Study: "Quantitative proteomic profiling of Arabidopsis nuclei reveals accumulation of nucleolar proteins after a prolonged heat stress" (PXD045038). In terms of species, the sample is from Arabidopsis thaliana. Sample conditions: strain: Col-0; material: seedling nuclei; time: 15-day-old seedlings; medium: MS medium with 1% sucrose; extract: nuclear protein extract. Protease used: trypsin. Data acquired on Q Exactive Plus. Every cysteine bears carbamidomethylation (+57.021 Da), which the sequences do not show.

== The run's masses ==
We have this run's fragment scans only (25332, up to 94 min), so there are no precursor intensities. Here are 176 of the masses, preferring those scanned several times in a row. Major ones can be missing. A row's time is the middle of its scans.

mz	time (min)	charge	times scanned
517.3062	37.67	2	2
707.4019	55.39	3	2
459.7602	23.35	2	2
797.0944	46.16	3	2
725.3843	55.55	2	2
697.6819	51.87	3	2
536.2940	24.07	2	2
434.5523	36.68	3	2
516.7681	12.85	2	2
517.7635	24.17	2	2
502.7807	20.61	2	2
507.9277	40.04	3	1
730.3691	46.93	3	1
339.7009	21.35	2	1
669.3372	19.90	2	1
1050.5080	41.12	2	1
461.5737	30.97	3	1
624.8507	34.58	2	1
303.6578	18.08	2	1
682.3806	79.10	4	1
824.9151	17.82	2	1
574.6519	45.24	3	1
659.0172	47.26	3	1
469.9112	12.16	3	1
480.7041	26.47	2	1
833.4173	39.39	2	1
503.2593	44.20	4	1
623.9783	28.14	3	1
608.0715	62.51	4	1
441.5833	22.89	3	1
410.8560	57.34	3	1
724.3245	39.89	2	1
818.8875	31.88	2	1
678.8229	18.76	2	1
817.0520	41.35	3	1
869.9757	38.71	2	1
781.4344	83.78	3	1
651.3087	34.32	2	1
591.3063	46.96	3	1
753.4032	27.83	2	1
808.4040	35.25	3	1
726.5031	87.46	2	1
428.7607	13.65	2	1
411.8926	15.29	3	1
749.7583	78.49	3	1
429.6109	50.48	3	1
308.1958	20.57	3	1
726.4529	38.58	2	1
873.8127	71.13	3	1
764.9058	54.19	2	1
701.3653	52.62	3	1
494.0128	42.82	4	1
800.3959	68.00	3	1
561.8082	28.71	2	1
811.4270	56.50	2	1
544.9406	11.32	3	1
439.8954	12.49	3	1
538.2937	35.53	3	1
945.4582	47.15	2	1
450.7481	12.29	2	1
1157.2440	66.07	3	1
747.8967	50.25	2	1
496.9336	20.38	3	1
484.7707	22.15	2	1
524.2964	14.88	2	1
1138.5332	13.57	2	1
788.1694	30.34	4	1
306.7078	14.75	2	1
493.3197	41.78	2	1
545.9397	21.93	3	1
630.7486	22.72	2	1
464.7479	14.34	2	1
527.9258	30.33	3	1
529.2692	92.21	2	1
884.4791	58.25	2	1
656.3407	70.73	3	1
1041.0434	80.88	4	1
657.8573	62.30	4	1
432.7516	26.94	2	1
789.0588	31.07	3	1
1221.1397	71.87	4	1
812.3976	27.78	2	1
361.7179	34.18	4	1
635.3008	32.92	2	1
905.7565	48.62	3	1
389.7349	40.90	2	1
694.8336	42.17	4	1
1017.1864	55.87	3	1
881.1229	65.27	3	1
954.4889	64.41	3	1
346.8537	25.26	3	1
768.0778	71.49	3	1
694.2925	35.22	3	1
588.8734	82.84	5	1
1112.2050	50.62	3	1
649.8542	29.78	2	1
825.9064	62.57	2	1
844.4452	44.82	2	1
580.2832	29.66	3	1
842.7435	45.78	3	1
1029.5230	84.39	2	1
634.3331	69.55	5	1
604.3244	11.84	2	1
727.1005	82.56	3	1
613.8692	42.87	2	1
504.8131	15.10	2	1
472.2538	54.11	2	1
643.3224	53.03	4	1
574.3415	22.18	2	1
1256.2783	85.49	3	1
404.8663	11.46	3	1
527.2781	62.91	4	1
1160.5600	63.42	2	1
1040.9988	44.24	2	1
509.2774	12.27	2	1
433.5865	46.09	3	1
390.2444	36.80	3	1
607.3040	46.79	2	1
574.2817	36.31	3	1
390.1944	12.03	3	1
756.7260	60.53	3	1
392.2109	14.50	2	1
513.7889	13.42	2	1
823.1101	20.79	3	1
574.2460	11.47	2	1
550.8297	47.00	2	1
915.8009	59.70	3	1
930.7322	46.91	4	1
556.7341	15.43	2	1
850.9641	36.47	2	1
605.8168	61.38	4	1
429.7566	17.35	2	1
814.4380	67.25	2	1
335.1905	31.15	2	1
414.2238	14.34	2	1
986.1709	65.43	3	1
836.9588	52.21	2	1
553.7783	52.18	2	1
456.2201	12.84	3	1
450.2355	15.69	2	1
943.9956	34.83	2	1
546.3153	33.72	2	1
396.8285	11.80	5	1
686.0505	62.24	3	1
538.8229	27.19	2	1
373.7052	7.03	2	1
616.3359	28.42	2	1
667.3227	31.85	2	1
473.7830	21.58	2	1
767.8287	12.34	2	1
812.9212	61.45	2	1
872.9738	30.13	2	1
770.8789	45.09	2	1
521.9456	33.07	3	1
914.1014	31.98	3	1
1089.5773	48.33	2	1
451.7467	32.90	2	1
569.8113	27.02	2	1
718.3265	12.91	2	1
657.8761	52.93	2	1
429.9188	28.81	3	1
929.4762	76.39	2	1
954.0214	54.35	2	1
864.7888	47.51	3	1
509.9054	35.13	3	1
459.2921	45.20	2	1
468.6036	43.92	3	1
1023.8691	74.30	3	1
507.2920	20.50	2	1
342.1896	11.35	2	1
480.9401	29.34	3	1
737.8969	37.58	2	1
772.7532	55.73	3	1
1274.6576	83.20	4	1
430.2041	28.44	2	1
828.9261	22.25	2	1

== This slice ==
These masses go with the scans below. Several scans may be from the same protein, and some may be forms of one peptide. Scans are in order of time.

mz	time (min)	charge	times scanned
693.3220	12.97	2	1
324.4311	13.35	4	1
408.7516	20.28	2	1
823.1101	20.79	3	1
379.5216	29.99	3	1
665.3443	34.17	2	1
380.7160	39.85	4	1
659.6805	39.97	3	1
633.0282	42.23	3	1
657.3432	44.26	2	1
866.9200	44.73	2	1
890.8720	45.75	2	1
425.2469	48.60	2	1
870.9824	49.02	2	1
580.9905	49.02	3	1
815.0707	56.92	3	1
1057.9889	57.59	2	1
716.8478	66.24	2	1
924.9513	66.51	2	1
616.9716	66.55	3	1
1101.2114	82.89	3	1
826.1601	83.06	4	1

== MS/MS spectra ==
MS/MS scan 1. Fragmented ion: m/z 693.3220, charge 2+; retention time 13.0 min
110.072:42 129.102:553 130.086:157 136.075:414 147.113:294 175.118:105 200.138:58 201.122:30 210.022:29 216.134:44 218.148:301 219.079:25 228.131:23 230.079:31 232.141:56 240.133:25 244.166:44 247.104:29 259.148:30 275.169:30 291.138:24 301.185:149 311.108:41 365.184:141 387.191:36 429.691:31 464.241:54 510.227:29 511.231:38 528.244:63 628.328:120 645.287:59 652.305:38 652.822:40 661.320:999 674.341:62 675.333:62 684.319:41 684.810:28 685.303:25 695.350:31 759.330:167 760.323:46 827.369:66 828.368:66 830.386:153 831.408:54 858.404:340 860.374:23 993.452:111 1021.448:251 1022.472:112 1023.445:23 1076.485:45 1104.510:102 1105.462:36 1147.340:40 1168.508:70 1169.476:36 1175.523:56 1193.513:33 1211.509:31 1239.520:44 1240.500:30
Top candidate: (ac)-STREENVYM(ox)AK 0.99
Matched peaks: 129.10 is y_1-H2O, 130.09 is y_1-NH3, 136.08 is imm Y, 147.11 is y_1, 200.14 is y_2-H2O, 201.12 is y_2-NH3, 218.15 is y_2, 301.19 is y_3-CH4SO, 365.18 is y_3, 387.19 is b_3, 511.23 is b_8^2+, 528.24 is y_4, 645.29 is b_5, 661.32 is p-CH4SO^2+, 684.32 is p-H2O^2+, 684.81 is p-NH3^2+, 759.33 is b_6, 858.40 is b_7, 993.45 is a_8, 1021.45 is b_8, 1168.51 is b_9, 1175.52 is b_10-CH4SO, 1239.52 is b_10

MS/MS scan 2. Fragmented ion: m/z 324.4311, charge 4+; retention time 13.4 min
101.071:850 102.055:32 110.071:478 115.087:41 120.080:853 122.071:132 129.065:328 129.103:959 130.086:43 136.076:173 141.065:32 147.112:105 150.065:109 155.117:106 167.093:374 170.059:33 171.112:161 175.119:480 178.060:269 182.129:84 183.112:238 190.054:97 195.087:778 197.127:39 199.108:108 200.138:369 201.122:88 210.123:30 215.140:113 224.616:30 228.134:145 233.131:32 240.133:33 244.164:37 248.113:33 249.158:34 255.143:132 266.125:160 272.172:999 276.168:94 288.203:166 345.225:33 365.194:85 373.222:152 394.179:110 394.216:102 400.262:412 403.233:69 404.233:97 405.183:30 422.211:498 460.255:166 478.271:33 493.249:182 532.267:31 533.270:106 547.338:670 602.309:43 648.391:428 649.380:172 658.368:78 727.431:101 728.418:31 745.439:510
Top candidate: GAGHQVPTFKPR 0.99
Matched peaks: 101.07 is a_2, 110.07 is imm H, 120.08 is imm F, 129.07 is b_2, 167.09 is int GH-CO, 171.11 is int PT-CO, 175.12 is y_1, 195.09 is int GH, 197.13 is int VP, 199.11 is int PT, 200.14 is int QV-CO, 228.13 is int QV, 255.14 is y_2-NH3, 266.13 is int HQ, 272.17 is y_2, 365.19 is int HQV, 373.22 is y_6^2+, 400.26 is y_3, 478.27 is y_8-NH3^2+, 532.27 is b_6-H2O, 547.34 is y_4, 648.39 is y_5, 727.43 is y_6-H2O, 728.42 is y_6-NH3, 745.44 is y_6

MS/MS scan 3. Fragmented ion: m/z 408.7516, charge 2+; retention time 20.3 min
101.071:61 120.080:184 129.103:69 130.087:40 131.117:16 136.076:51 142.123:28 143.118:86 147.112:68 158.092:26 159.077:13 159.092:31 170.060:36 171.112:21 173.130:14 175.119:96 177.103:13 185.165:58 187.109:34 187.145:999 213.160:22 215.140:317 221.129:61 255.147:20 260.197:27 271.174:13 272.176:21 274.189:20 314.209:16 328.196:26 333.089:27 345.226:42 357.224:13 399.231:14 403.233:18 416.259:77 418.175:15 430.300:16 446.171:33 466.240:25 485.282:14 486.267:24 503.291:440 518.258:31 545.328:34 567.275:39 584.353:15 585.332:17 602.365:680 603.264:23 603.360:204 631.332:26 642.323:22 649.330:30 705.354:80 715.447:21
Top candidate: TLVSAGLR 0.99
Matched peaks: 143.12 is int GL-CO, 158.09 is y_1-NH3, 159.08 is int SA, 171.11 is int GL, 175.12 is y_1, 185.17 is int LV-CO, 187.11 is int VS, 187.15 is a_2, 213.16 is int LV, 215.14 is b_2, 271.17 is y_2-NH3, 314.21 is b_3, 328.20 is y_3-NH3, 345.23 is y_3, 399.23 is y_4-NH3, 416.26 is y_4, 485.28 is y_5-H2O, 486.27 is y_5-NH3, 503.29 is y_5, 584.35 is y_6-H2O, 585.33 is y_6-NH3, 602.37 is y_6, 715.45 is y_7

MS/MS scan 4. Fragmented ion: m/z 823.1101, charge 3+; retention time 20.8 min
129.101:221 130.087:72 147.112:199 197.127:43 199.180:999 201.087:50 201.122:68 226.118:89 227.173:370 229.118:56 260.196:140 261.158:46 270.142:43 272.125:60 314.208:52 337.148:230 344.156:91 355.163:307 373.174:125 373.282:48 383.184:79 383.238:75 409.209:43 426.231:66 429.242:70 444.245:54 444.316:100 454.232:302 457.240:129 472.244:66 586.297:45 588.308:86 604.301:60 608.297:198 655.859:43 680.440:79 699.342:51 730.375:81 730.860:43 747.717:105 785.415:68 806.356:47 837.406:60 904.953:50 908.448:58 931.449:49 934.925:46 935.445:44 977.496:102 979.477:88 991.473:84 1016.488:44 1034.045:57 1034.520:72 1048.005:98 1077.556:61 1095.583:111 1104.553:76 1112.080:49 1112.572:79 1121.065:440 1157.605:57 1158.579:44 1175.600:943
Top candidate: IISSIEQKEESKGNEDHVAIIK 0.99
Matched peaks: 129.10 is y_1-H2O, 130.09 is y_1-NH3, 147.11 is y_1, 199.18 is a_2, 201.12 is int IS, 227.17 is b_2, 260.20 is y_2, 314.21 is b_3, 373.28 is y_3, 444.32 is y_4, 655.86 is y_12^2+, 680.44 is y_6, 747.72 is y_20^3+, 785.42 is y_21^3+, 977.50 is y_17^2+, 1034.05 is y_18^2+, 1048.01 is b_19^2+, 1077.56 is y_19^2+, 1095.58 is y_10, 1104.55 is b_20^2+, 1112.08 is y_20-H2O^2+, 1112.57 is y_20-NH3^2+, 1121.07 is y_20^2+, 1157.61 is b_10

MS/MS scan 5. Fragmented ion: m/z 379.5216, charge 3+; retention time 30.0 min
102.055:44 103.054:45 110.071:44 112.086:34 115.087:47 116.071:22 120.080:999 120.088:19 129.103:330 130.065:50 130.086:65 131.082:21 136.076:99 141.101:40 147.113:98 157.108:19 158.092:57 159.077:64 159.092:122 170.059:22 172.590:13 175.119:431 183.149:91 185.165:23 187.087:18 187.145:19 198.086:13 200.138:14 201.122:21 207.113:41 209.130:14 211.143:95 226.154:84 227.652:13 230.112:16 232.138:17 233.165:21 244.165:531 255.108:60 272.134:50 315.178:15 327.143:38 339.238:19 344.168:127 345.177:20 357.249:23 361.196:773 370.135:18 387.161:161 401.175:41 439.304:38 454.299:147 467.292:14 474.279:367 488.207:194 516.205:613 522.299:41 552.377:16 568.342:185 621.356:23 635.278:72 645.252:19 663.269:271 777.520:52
Top candidate: DRDEFLWR 0.99
Matched peaks: 102.06 is imm E, 112.09 is imm R-NH3, 120.08 is imm F, 157.11 is y_1-H2O, 158.09 is y_1-NH3, 159.09 is imm W, 172.59 is y_2-NH3^2+, 175.12 is y_1, 255.11 is b_2-NH3, 272.13 is b_2, 344.17 is y_2-NH3, 361.20 is y_2, 370.14 is b_3-NH3, 387.16 is b_3, 401.18 is int RDE, 474.28 is y_3, 488.21 is a_4, 516.21 is b_4, 621.36 is y_4, 635.28 is a_5, 645.25 is b_5-H2O, 663.27 is b_5
Probable co-eluting peptide: TGAKPLLPLPK/3 at m/z 378.91, with 147.11 is y_1, 159.08 is b_2, 230.11 is b_3, 244.17 is y_2, 357.25 is y_3, 454.30 is y_4, 568.34 is b_6, 777.52 is y_7

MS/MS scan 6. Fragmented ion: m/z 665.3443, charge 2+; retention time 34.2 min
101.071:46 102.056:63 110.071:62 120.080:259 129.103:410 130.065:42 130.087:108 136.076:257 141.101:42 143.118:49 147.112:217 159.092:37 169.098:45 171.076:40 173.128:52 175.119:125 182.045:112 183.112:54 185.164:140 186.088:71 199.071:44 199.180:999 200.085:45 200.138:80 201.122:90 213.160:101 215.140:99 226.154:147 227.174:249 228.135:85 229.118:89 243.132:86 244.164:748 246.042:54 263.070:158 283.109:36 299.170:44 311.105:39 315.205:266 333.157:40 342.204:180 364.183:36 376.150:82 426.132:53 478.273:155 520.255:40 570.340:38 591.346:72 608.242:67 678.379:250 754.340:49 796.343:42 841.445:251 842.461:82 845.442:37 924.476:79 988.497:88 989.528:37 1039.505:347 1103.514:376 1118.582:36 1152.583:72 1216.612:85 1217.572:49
Top candidate: ILDM(ox)YSLYAPK 0.99
Matched peaks: 129.10 is y_1-H2O, 130.09 is y_1-NH3, 136.08 is imm Y, 141.10 is int AP-CO, 147.11 is y_1, 169.10 is int AP, 173.13 is int SL-CO, 183.11 is int SL-H2O, 199.18 is a_2, 201.12 is int SL, 226.15 is y_2-H2O, 227.17 is b_2, 229.12 is int LD, 244.16 is y_2, 263.07 is int DM(ox), 283.11 is int M(ox)Y-CO, 311.11 is int M(ox)Y, 315.21 is y_3, 342.20 is b_3, 426.13 is int DM(ox)Y, 478.27 is y_4, 591.35 is y_5, 678.38 is y_6, 841.45 is y_7, 988.50 is y_8, 1103.51 is y_9, 1216.61 is y_10

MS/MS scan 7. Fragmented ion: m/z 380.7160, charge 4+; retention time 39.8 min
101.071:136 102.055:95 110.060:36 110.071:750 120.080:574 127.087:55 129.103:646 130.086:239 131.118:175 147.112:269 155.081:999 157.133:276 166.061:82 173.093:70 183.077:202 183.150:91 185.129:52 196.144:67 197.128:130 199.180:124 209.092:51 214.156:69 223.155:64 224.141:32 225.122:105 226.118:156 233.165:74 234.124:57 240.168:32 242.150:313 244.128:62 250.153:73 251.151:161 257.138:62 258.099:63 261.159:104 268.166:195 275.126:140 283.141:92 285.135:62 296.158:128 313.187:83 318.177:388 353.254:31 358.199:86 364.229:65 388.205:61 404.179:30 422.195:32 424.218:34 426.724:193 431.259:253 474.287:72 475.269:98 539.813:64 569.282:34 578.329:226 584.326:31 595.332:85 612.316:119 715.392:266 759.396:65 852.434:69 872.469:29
Top candidate: EALQLIHHFLGNK 0.99
Matched peaks: 101.07 is imm Q, 102.06 is a_1, 110.07 is imm H, 120.08 is imm F, 129.10 is y_1-H2O, 130.09 is y_1-NH3, 147.11 is y_1, 157.13 is int AL-CO, 173.09 is a_2, 183.08 is b_2-H2O, 185.13 is int AL, 214.16 is int LQ-CO, 223.16 is int IH-CO, 242.15 is int LQ, 244.13 is y_2-NH3, 251.15 is int IH, 257.14 is int HF-CO, 261.16 is y_2, 275.13 is int HH, 285.14 is int HF, 296.16 is b_3-H2O, 313.19 is int ALQ, 318.18 is y_3, 358.20 is y_6^2+, 422.20 is int HHF, 424.22 is b_4-H2O, 426.72 is y_7^2+, 431.26 is y_4, 539.81 is y_9^2+, 578.33 is y_5, 595.33 is y_10-NH3^2+, 715.39 is y_6, 852.43 is y_7

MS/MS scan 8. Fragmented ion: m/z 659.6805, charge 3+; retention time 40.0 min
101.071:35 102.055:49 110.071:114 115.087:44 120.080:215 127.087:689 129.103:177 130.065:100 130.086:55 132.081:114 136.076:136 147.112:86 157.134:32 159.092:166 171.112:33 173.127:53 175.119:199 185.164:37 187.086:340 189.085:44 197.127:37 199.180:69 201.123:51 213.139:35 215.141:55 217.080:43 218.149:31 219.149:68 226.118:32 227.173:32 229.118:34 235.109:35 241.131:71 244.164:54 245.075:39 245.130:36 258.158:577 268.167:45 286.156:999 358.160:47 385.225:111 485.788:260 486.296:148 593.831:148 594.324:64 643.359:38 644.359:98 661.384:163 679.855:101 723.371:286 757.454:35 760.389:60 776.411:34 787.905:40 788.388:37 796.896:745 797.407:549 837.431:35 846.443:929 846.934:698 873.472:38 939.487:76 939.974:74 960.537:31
Top candidate: VWVFSGDTDGRIPVTATR 0.99
Matched peaks: 120.08 is imm F, 159.09 is imm W, 173.13 is int VT-CO, 175.12 is y_1, 189.09 is int DT-CO, 197.13 is int PV, 201.12 is int VT, 217.08 is int DT, 235.11 is int FS, 258.16 is a_2, 286.16 is b_2, 385.23 is b_3, 485.79 is y_9^2+, 593.83 is y_11^2+, 679.86 is y_13^2+, 723.37 is y_14^2+, 757.45 is y_7, 787.91 is y_15-H2O^2+, 788.39 is y_15-NH3^2+, 796.90 is y_15^2+, 837.43 is y_16-H2O^2+, 846.44 is y_16^2+, 939.49 is y_17^2+

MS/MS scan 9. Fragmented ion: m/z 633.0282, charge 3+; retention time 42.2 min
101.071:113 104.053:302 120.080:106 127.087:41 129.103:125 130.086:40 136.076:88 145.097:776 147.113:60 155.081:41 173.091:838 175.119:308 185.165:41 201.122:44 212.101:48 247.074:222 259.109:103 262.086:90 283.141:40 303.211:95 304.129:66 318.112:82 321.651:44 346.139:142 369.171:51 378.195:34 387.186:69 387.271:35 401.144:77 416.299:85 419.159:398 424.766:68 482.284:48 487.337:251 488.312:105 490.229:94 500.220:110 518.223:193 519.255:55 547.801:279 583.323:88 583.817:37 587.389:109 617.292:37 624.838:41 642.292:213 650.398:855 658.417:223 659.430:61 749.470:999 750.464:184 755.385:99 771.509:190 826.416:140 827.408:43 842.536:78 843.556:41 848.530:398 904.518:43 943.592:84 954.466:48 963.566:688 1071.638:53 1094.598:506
Top candidate: RNENQLAQTALAVTLVR 0.99
Matched peaks: 101.07 is imm Q, 175.12 is y_1, 321.65 is b_5^2+, 378.20 is b_6^2+, 387.27 is y_3, 488.31 is y_4, 519.26 is b_9-H2O^2+, 587.39 is y_5, 642.29 is b_5, 658.42 is y_6, 755.39 is b_6, 771.51 is y_7, 826.42 is b_7, 842.54 is y_8, 943.59 is y_9, 954.47 is b_8, 1071.64 is y_10

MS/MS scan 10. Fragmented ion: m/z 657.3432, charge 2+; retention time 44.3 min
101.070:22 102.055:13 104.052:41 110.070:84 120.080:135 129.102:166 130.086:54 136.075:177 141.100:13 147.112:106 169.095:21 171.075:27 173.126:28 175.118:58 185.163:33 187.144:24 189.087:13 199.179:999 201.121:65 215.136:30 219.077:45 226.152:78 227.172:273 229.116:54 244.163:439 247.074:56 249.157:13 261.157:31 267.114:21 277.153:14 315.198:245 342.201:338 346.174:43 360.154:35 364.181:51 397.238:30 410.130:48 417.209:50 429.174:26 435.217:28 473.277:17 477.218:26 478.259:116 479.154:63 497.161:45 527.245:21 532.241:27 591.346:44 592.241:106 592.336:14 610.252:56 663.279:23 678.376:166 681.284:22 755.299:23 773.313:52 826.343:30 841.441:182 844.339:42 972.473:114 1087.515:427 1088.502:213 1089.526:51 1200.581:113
Against scan 6, the neutral mass is about 16.00 Da lighter. The peaks in common include that scan's b_2, b_3, y_1, y_2, y_3, y_5, y_6 and y_7. Shifted by that mass: scan 6's y_8 to 972.47, y_9 to 1087.52.
Top candidate: ILDMYSLYAPK 0.99
Matched peaks: 104.05 is imm M, 129.10 is y_1-H2O, 130.09 is y_1-NH3, 136.08 is imm Y, 141.10 is int AP-CO, 147.11 is y_1, 169.10 is int AP, 173.13 is int SL-CO, 199.18 is a_2, 201.12 is int SL, 219.08 is int DM-CO, 226.15 is y_2-H2O, 227.17 is b_2, 229.12 is int LD, 244.16 is y_2, 247.07 is int DM, 249.16 is int LY-CO, 277.15 is int LY, 315.20 is y_3, 342.20 is b_3, 346.17 is int YSL-H2O, 360.15 is int LDM, 364.18 is int YSL, 435.22 is int SLYA, 478.26 is y_4, 527.25 is int YSLY, 591.35 is y_5, 678.38 is y_6, 841.44 is y_7, 972.47 is y_8, 1087.52 is y_9, 1200.58 is y_10

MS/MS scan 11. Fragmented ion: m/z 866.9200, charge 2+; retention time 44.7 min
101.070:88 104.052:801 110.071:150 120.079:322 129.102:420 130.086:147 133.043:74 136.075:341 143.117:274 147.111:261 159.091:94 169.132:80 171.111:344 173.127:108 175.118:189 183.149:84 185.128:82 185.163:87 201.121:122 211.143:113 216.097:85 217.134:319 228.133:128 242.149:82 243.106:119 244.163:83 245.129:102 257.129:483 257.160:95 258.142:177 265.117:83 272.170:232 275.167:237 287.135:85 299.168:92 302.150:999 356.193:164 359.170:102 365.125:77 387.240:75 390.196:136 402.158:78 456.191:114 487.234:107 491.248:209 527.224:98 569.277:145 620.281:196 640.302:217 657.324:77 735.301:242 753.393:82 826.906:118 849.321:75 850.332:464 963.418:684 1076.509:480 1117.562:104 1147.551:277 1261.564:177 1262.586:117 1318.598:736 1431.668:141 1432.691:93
Top candidate: GLMIGNALLDDETDQK 0.90
Matched peaks: 101.07 is imm Q, 104.05 is imm M, 129.10 is y_1-H2O, 130.09 is y_1-NH3, 143.12 is a_2, 147.11 is y_1, 171.11 is b_2, 185.13 is int AL, 217.13 is int LM-CO, 243.11 is int GNA, 245.13 is int LM, 257.16 is y_2-H2O, 258.14 is y_2-NH3, 275.17 is y_2, 299.17 is int NAL, 302.15 is b_3, 390.20 is y_3, 491.25 is y_4, 569.28 is b_6-NH3, 620.28 is y_5, 640.30 is b_7-NH3, 657.32 is b_7, 735.30 is y_6, 753.39 is b_8-NH3, 850.33 is y_7, 963.42 is y_8, 1076.51 is y_9, 1147.55 is y_10, 1261.56 is y_11, 1318.60 is y_12, 1431.67 is y_13

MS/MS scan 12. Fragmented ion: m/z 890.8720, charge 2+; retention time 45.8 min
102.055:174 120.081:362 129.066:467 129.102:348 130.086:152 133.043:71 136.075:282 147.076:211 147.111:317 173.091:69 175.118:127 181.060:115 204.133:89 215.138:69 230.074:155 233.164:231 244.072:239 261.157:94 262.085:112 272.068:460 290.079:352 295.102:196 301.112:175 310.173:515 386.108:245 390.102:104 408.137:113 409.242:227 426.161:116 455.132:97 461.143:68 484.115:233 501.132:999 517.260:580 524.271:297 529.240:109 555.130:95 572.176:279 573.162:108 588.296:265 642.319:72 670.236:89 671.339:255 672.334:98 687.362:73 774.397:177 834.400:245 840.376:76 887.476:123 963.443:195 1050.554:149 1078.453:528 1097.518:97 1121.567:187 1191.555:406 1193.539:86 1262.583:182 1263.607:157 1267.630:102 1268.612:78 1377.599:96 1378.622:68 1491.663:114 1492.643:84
Top candidate: ECNDALDEYFDVYK 0.99
Matched peaks: 102.06 is a_1, 120.08 is imm F, 129.10 is y_1-H2O, 130.09 is y_1-NH3, 133.04 is imm C(cam), 136.08 is imm Y, 147.11 is y_1, 230.07 is int ND, 262.09 is a_2, 272.07 is b_2-H2O, 290.08 is b_2, 301.11 is int NDA, 310.17 is y_2, 386.11 is b_3-H2O, 408.14 is int DEY, 409.24 is y_3, 426.16 is int YFD, 461.14 is int CNDA, 501.13 is b_4-H2O, 524.27 is y_4, 572.18 is b_5-H2O, 573.16 is b_5-NH3, 671.34 is y_5, 834.40 is y_6, 963.44 is y_7, 1078.45 is y_8, 1191.56 is y_9, 1262.58 is y_10, 1377.60 is y_11, 1491.66 is y_12
Probable co-eluting peptide: FLGNNLAYLSVAPSEGK/2 at m/z 890.47, with 204.13 is y_2, 261.16 is b_2, 517.26 is y_5, 588.30 is y_6, 687.36 is y_7, 774.40 is y_8, 887.48 is y_9

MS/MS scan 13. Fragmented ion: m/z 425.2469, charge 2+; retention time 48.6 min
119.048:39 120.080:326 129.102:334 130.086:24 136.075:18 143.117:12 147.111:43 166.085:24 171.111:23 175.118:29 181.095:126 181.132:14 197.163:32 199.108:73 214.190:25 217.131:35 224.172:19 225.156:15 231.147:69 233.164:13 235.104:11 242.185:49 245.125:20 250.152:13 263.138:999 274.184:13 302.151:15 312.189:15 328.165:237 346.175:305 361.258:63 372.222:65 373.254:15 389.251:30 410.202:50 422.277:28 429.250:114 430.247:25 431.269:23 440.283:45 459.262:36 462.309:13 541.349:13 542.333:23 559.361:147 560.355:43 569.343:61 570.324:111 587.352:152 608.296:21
Top candidate: KLPTFPF 0.99
Matched peaks: 120.08 is imm F, 166.09 is y_1, 171.11 is int PT-CO, 181.10 is int PT-H2O, 199.11 is int PT, 214.19 is a_2, 224.17 is b_2-H2O, 225.16 is b_2-NH3, 242.19 is b_2, 245.13 is y_2-H2O, 263.14 is y_2, 312.19 is int LPT, 328.17 is int PTF-H2O, 346.18 is int PTF, 410.20 is y_3, 422.28 is b_4-H2O, 440.28 is b_4, 569.34 is b_5-H2O, 570.32 is b_5-NH3, 587.35 is b_5, 608.30 is y_5

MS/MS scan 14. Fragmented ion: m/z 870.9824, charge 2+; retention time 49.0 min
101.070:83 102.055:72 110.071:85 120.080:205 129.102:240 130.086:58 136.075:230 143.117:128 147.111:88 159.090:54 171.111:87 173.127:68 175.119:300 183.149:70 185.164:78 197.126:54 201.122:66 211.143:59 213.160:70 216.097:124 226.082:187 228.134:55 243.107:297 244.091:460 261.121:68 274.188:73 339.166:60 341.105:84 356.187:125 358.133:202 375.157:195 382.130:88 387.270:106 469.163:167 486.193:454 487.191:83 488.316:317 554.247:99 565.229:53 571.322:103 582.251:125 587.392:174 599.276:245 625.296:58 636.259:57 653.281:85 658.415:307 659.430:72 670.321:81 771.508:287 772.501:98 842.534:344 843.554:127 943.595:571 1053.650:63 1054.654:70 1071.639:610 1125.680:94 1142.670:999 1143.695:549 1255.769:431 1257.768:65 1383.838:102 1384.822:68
Against scan 9, this peptide measures about 156.11 Da lighter. The peaks in common include that scan's y_3, y_4, y_5, y_6, y_7, y_8, y_9 and y_10. Moved by the same mass: scan 9's b_6 to 599.28 (b_5 here).
Top candidate: NENQLAQTALAVTLVR 0.99
Matched peaks: 101.07 is imm Q, 102.06 is imm E, 143.12 is int AV-CO, 171.11 is int AV, 173.13 is int VT-CO, 175.12 is y_1, 185.16 is int LV-CO, 201.12 is int VT, 213.16 is int LV, 216.10 is a_2, 226.08 is b_2-H2O, 243.11 is int NQ, 244.09 is b_2, 274.19 is y_2, 341.11 is b_3-NH3, 358.13 is b_3, 387.27 is y_3, 469.16 is b_4-NH3, 486.19 is b_4, 488.32 is y_4, 582.25 is b_5-NH3, 587.39 is y_5, 599.28 is b_5, 653.28 is b_6-NH3, 658.42 is y_6, 670.32 is b_6, 771.51 is y_7, 842.53 is y_8, 943.60 is y_9, 1053.65 is y_10-H2O, 1054.65 is y_10-H2O M+1, 1071.64 is y_10, 1125.68 is y_11-NH3, 1142.67 is y_11, 1255.77 is y_12, 1383.84 is y_13

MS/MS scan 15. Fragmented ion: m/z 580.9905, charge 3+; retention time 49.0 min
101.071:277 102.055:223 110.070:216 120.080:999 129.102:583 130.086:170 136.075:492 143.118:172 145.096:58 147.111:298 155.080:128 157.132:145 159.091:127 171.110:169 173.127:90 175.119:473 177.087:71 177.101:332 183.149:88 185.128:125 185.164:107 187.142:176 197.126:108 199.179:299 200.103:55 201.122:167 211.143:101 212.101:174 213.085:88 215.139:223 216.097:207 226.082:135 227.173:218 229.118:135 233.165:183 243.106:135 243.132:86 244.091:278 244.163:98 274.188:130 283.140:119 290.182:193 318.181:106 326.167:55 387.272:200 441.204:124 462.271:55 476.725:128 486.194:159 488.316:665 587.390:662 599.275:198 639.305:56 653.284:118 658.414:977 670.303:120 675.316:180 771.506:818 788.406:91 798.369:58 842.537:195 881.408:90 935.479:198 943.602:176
Same neutral mass as scan 14, in a different charge state and at about the same time. Recurring here: that scan's y_2, y_3, y_4, y_5, y_6, y_7, y_8 and y_9.
Top candidate: NENQLAQTALAVTLVR 0.99
Matched peaks: 101.07 is imm Q, 102.06 is imm E, 143.12 is int AV-CO, 157.13 is int LA-CO, 171.11 is int AV, 173.13 is int VT-CO, 175.12 is y_1, 185.13 is int LA, 187.14 is int TL-CO, 197.13 is int TL-H2O, 200.10 is int AQ, 201.12 is int VT, 215.14 is int TL, 216.10 is a_2, 226.08 is b_2-H2O, 243.11 is int NQ, 244.09 is b_2, 274.19 is y_2, 387.27 is y_3, 486.19 is b_4, 488.32 is y_4, 587.39 is y_5, 599.28 is b_5, 653.28 is b_6-NH3, 658.41 is y_6, 670.30 is b_6, 771.51 is y_7, 798.37 is b_7, 842.54 is y_8, 881.41 is b_8-H2O, 943.60 is y_9

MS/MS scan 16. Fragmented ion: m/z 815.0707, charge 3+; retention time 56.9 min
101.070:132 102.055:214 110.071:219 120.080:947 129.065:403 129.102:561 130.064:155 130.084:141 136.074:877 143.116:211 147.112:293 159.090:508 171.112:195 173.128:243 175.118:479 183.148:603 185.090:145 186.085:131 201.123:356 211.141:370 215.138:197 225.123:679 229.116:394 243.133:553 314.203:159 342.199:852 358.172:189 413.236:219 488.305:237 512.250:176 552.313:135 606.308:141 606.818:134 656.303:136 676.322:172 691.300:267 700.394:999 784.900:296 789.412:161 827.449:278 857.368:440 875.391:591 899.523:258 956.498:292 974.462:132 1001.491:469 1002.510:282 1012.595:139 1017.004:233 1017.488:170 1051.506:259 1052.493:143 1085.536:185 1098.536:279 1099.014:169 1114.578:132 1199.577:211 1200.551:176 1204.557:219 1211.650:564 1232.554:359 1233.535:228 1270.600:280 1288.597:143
Top candidate: ERFEEPSPPYPLWDPDSLIR 0.90
Matched peaks: 102.06 is a_1, 120.08 is imm F, 136.07 is imm Y, 159.09 is imm W, 175.12 is y_1, 314.20 is int SLI, 358.17 is int PPY, 512.25 is int PLWD, 656.30 is b_11-H2O^2+, 691.30 is b_5, 700.39 is y_6, 784.90 is y_13^2+, 857.37 is b_7-H2O, 875.39 is b_7, 1001.49 is y_8, 1114.58 is y_9, 1204.56 is a_10, 1211.65 is y_10, 1232.55 is b_10

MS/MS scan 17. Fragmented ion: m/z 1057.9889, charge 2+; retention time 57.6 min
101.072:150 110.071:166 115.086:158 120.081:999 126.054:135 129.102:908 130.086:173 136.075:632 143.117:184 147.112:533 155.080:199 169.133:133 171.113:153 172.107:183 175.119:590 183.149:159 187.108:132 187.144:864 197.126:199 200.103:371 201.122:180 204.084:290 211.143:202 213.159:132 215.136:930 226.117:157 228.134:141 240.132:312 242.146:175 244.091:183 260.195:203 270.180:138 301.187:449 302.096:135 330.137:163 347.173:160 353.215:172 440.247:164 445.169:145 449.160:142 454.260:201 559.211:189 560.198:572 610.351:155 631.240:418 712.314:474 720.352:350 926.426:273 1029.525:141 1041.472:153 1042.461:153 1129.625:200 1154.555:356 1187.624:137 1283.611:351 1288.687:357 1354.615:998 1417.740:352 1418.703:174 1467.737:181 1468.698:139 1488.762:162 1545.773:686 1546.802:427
Top candidate: QAFDDAIAELDTLGEESYK 0.99
Matched peaks: 101.07 is a_1, 120.08 is imm F, 129.10 is y_1-H2O, 130.09 is y_1-NH3, 136.08 is imm Y, 147.11 is y_1, 172.11 is a_2, 200.10 is b_2, 302.10 is int DDA, 347.17 is b_3, 445.17 is b_4-NH3, 559.21 is b_5-H2O, 560.20 is b_5-NH3, 631.24 is b_6-NH3, 712.31 is y_6, 1041.47 is y_9, 1154.56 is y_10, 1283.61 is y_11, 1354.62 is y_12, 1467.74 is y_13

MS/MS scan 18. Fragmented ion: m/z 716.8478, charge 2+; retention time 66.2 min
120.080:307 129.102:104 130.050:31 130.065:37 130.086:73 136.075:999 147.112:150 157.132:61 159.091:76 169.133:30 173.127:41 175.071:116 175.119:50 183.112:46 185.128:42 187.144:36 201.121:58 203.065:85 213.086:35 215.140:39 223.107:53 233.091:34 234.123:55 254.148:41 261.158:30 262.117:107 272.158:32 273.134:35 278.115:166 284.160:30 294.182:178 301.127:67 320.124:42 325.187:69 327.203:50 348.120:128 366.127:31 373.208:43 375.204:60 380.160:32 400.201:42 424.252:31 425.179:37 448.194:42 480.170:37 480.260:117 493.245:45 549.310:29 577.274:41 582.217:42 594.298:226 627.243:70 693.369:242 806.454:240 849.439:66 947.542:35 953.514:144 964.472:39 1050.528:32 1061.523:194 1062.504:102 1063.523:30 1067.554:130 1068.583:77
Top candidate: DSYNFLVNWFK 0.99
Matched peaks: 120.08 is imm F, 129.10 is y_1-H2O, 130.09 is y_1-NH3, 136.08 is imm Y, 147.11 is y_1, 159.09 is imm W, 175.07 is a_2, 203.07 is b_2, 234.12 is int NF-CO, 261.16 is int FL, 262.12 is int NF, 273.13 is int NW-CO, 278.12 is int YN, 294.18 is y_2, 301.13 is int NW, 327.20 is int LVN, 348.12 is b_3-H2O, 366.13 is b_3, 425.18 is int YNF, 448.19 is int NWF, 480.17 is b_4, 480.26 is y_3, 577.27 is y_4-NH3, 594.30 is y_4, 627.24 is b_5, 693.37 is y_5, 806.45 is y_6, 953.51 is y_7, 1050.53 is y_8-NH3, 1067.55 is y_8

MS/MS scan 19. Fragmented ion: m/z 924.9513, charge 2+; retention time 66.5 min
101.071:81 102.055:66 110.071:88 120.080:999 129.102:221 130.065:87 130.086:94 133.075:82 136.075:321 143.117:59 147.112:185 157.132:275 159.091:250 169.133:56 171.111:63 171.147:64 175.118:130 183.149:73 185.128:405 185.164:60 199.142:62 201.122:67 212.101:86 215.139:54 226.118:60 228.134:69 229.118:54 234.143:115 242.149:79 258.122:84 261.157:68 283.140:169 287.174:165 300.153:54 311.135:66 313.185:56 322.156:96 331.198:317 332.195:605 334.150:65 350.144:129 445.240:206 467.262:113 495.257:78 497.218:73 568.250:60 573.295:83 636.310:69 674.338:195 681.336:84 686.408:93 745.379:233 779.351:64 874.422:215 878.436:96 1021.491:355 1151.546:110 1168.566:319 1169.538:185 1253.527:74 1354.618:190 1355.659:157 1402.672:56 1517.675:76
Top candidate: ALFYWFFEATQNPSK 0.99
Matched peaks: 101.07 is imm Q, 102.06 is imm E, 120.08 is imm F, 129.10 is y_1-H2O, 130.09 is y_1-NH3, 136.08 is imm Y, 147.11 is y_1, 157.13 is a_2, 159.09 is imm W, 185.13 is b_2, 212.10 is int NP, 234.14 is y_2, 261.16 is int LF, 283.14 is int FY-CO, 311.14 is int FY, 313.19 is y_3-H2O, 331.20 is y_3, 332.20 is b_3, 334.15 is int WF, 445.24 is y_4, 467.26 is a_4, 495.26 is b_4, 497.22 is int FYW, 573.30 is y_5, 674.34 is y_6, 681.34 is b_5, 745.38 is y_7, 874.42 is y_8, 1021.49 is y_9, 1151.55 is y_10-NH3, 1168.57 is y_10, 1354.62 is y_11

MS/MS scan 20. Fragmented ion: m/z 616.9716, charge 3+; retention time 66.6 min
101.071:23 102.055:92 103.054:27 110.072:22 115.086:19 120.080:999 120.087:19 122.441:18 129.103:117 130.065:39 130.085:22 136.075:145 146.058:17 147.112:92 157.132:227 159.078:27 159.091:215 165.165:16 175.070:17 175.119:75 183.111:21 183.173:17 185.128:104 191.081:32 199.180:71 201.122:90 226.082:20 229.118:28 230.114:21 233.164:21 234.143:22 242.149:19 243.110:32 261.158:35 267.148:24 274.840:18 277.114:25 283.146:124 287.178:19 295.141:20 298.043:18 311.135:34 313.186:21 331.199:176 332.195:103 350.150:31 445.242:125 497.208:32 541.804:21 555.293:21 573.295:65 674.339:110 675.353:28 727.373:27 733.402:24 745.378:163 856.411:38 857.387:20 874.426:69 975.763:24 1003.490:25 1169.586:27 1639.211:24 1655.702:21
Same neutral mass as scan 19, in a different charge state and at about the same time. Recurring here: scan 19's y_1, y_2, y_3, y_4, y_5, y_6, y_7 and y_8.
Top candidate: ALFYWFFEATQNPSK 0.99
Matched peaks: 101.07 is imm Q, 102.06 is imm E, 120.08 is imm F, 129.10 is y_1-H2O, 130.09 is y_1-NH3, 136.08 is imm Y, 147.11 is y_1, 157.13 is a_2, 159.09 is imm W, 185.13 is b_2, 230.11 is int TQ, 233.16 is int LF-CO, 234.14 is y_2, 261.16 is int LF, 267.15 is int FF-CO, 277.11 is int FE, 295.14 is int FF, 311.14 is int FY, 313.19 is y_3-H2O, 331.20 is y_3, 332.20 is b_3, 350.15 is int YW, 445.24 is y_4, 555.29 is y_5-H2O, 573.30 is y_5, 674.34 is y_6, 727.37 is y_7-H2O, 745.38 is y_7, 856.41 is y_8-H2O, 857.39 is y_8-NH3, 874.43 is y_8, 1003.49 is y_9-H2O

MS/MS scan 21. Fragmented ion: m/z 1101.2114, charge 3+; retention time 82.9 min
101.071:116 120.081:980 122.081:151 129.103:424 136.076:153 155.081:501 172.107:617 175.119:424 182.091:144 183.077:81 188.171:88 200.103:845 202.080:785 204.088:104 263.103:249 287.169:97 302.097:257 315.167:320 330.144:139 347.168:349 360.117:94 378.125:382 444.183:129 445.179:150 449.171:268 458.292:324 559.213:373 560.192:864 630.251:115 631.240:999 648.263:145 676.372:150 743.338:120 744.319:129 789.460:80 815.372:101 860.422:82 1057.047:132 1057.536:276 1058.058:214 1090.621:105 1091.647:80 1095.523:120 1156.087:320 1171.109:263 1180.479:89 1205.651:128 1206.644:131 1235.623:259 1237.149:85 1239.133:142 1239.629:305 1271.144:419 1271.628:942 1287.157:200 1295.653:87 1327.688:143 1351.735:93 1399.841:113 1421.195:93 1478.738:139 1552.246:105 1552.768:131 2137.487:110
Top candidate: QAFDDAIAELDTLGEESYKDSTLIM(ox)QLLR 0.90
Matched peaks: 101.07 is a_1, 120.08 is imm F, 136.08 is imm Y, 172.11 is a_2, 175.12 is y_1, 182.09 is b_2-H2O, 183.08 is b_2-NH3, 200.10 is b_2, 263.10 is int FD, 302.10 is int DDA, 330.14 is b_3-NH3, 347.17 is b_3, 444.18 is b_4-H2O, 445.18 is b_4-NH3, 559.21 is b_5-H2O, 560.19 is b_5-NH3, 630.25 is b_6-H2O, 631.24 is b_6-NH3, 648.26 is b_6, 676.37 is y_5, 743.34 is b_7-H2O, 744.32 is b_7-NH3, 789.46 is y_6, 815.37 is b_8-NH3, 1057.05 is y_18^2+, 1090.62 is y_9, 1095.52 is p-NH3^3+, 1171.11 is y_20^2+, 1205.65 is y_10, 1206.64 is y_10 M+1, 1235.62 is y_21^2+, 1271.14 is y_22^2+, 1327.69 is y_23^2+

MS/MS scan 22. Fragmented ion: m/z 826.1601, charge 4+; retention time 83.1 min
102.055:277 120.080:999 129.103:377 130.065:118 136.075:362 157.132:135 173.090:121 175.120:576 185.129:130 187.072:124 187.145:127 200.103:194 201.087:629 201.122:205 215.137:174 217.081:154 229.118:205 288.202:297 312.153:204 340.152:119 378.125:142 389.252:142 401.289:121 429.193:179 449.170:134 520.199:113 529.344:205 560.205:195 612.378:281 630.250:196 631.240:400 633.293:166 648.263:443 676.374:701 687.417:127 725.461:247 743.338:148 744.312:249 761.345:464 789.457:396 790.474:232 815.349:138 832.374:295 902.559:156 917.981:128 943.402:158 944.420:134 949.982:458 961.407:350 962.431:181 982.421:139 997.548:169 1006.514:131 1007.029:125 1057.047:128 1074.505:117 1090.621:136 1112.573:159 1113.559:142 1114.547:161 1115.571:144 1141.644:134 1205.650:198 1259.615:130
The same neutral mass as scan 21, in a different charge state and at about the same time. The peaks in common include that scan's b_2, b_6, y_1, y_5, y_6, y_9, y_10 and y_18^2+.
Top candidate: QAFDDAIAELDTLGEESYKDSTLIM(ox)QLLR 0.99
Matched peaks: 102.06 is imm E, 120.08 is imm F, 136.08 is imm Y, 157.13 is int AI-CO, 173.09 is int AE-CO, 175.12 is y_1, 185.13 is int AI, 187.07 is int DA, 187.15 is int TL-CO, 200.10 is b_2, 201.09 is int AE, 201.12 is int LD-CO, 215.14 is int TL, 217.08 is int DT, 229.12 is int LD, 288.20 is y_2, 401.29 is y_3, 429.19 is int AELD, 529.34 is y_4, 560.21 is b_5-NH3, 612.38 is y_5-CH4SO, 630.25 is b_6-H2O, 631.24 is b_6-NH3, 648.26 is b_6, 676.37 is y_5, 725.46 is y_6-CH4SO, 743.34 is b_7-H2O, 744.31 is b_7-NH3, 761.35 is b_7, 789.46 is y_6, 815.35 is b_8-NH3, 832.37 is b_8, 902.56 is y_7, 917.98 is y_16-CH4SO^2+, 943.40 is b_9-H2O, 949.98 is y_16^2+, 961.41 is b_9, 1006.51 is y_17^2+, 1057.05 is y_18^2+, 1074.51 is b_10, 1090.62 is y_9, 1114.55 is y_19^2+, 1205.65 is y_10

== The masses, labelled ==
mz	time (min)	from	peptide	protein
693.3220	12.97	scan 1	(ac)-STREENVYM(ox)AK	GRF3
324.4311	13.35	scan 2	GAGHQVPTFKPR	SCPL34
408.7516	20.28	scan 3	TLVSAGLR	SCPL34
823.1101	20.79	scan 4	IISSIEQKEESKGNEDHVAIIK	GRF3
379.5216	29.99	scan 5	DRDEFLWR	PME1 (A0A178V019)
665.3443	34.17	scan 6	ILDM(ox)YSLYAPK	SCPL34
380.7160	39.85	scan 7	EALQLIHHFLGNK	SCPL34
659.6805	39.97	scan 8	VWVFSGDTDGRIPVTATR	SCPL34
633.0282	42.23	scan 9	RNENQLAQTALAVTLVR	PME1 (A0A178V019)
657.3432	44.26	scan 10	ILDMYSLYAPK	SCPL34
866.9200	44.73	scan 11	GLMIGNALLDDETDQK	SCPL34
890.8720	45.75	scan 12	ECNDALDEYFDVYK	SCPL34
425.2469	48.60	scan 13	KLPTFPF	SCPL34
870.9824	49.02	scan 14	NENQLAQTALAVTLVR	PME1 (A0A178V019)
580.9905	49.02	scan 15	NENQLAQTALAVTLVR	PME1 (A0A178V019)
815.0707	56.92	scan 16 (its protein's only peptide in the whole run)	ERFEEPSPPYPLWDPDSLIR	hypothetical protein (A0A7G2E0N1) (rests on one peptide)
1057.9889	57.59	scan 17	QAFDDAIAELDTLGEESYK	GRF3
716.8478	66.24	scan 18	DSYNFLVNWFK	SCPL34
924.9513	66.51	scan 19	ALFYWFFEATQNPSK	SCPL34
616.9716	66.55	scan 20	ALFYWFFEATQNPSK	SCPL34
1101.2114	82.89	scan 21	QAFDDAIAELDTLGEESYKDSTLIM(ox)QLLR	GRF3
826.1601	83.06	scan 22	QAFDDAIAELDTLGEESYKDSTLIM(ox)QLLR	GRF3

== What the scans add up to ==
- Scans 1, 4, 17, 21 and 22: 4 peptides of 14-3-3-like protein GF14 psi (GRF3, P42644). These scans cover residues 2-12, 64-85 and 199-227 of its 255 residues.
- Scans 2, 3, 6, 7, 8, 10, 11, 12, 13, 18, 19 and 20: 10 peptides of Serine carboxypeptidase-like 34 (SCPL34, Q0WPR4). These scans cover residues 79-93, 174-184, 230-245, 279-303, 403-428 and 468-499 of its 499 residues.
- Scans 5, 9, 14 and 15: 3 peptides of PME1 (AXX17_At4g13940, A0A178V019). These scans cover residues 66-82 and 137-144 of its 206 residues.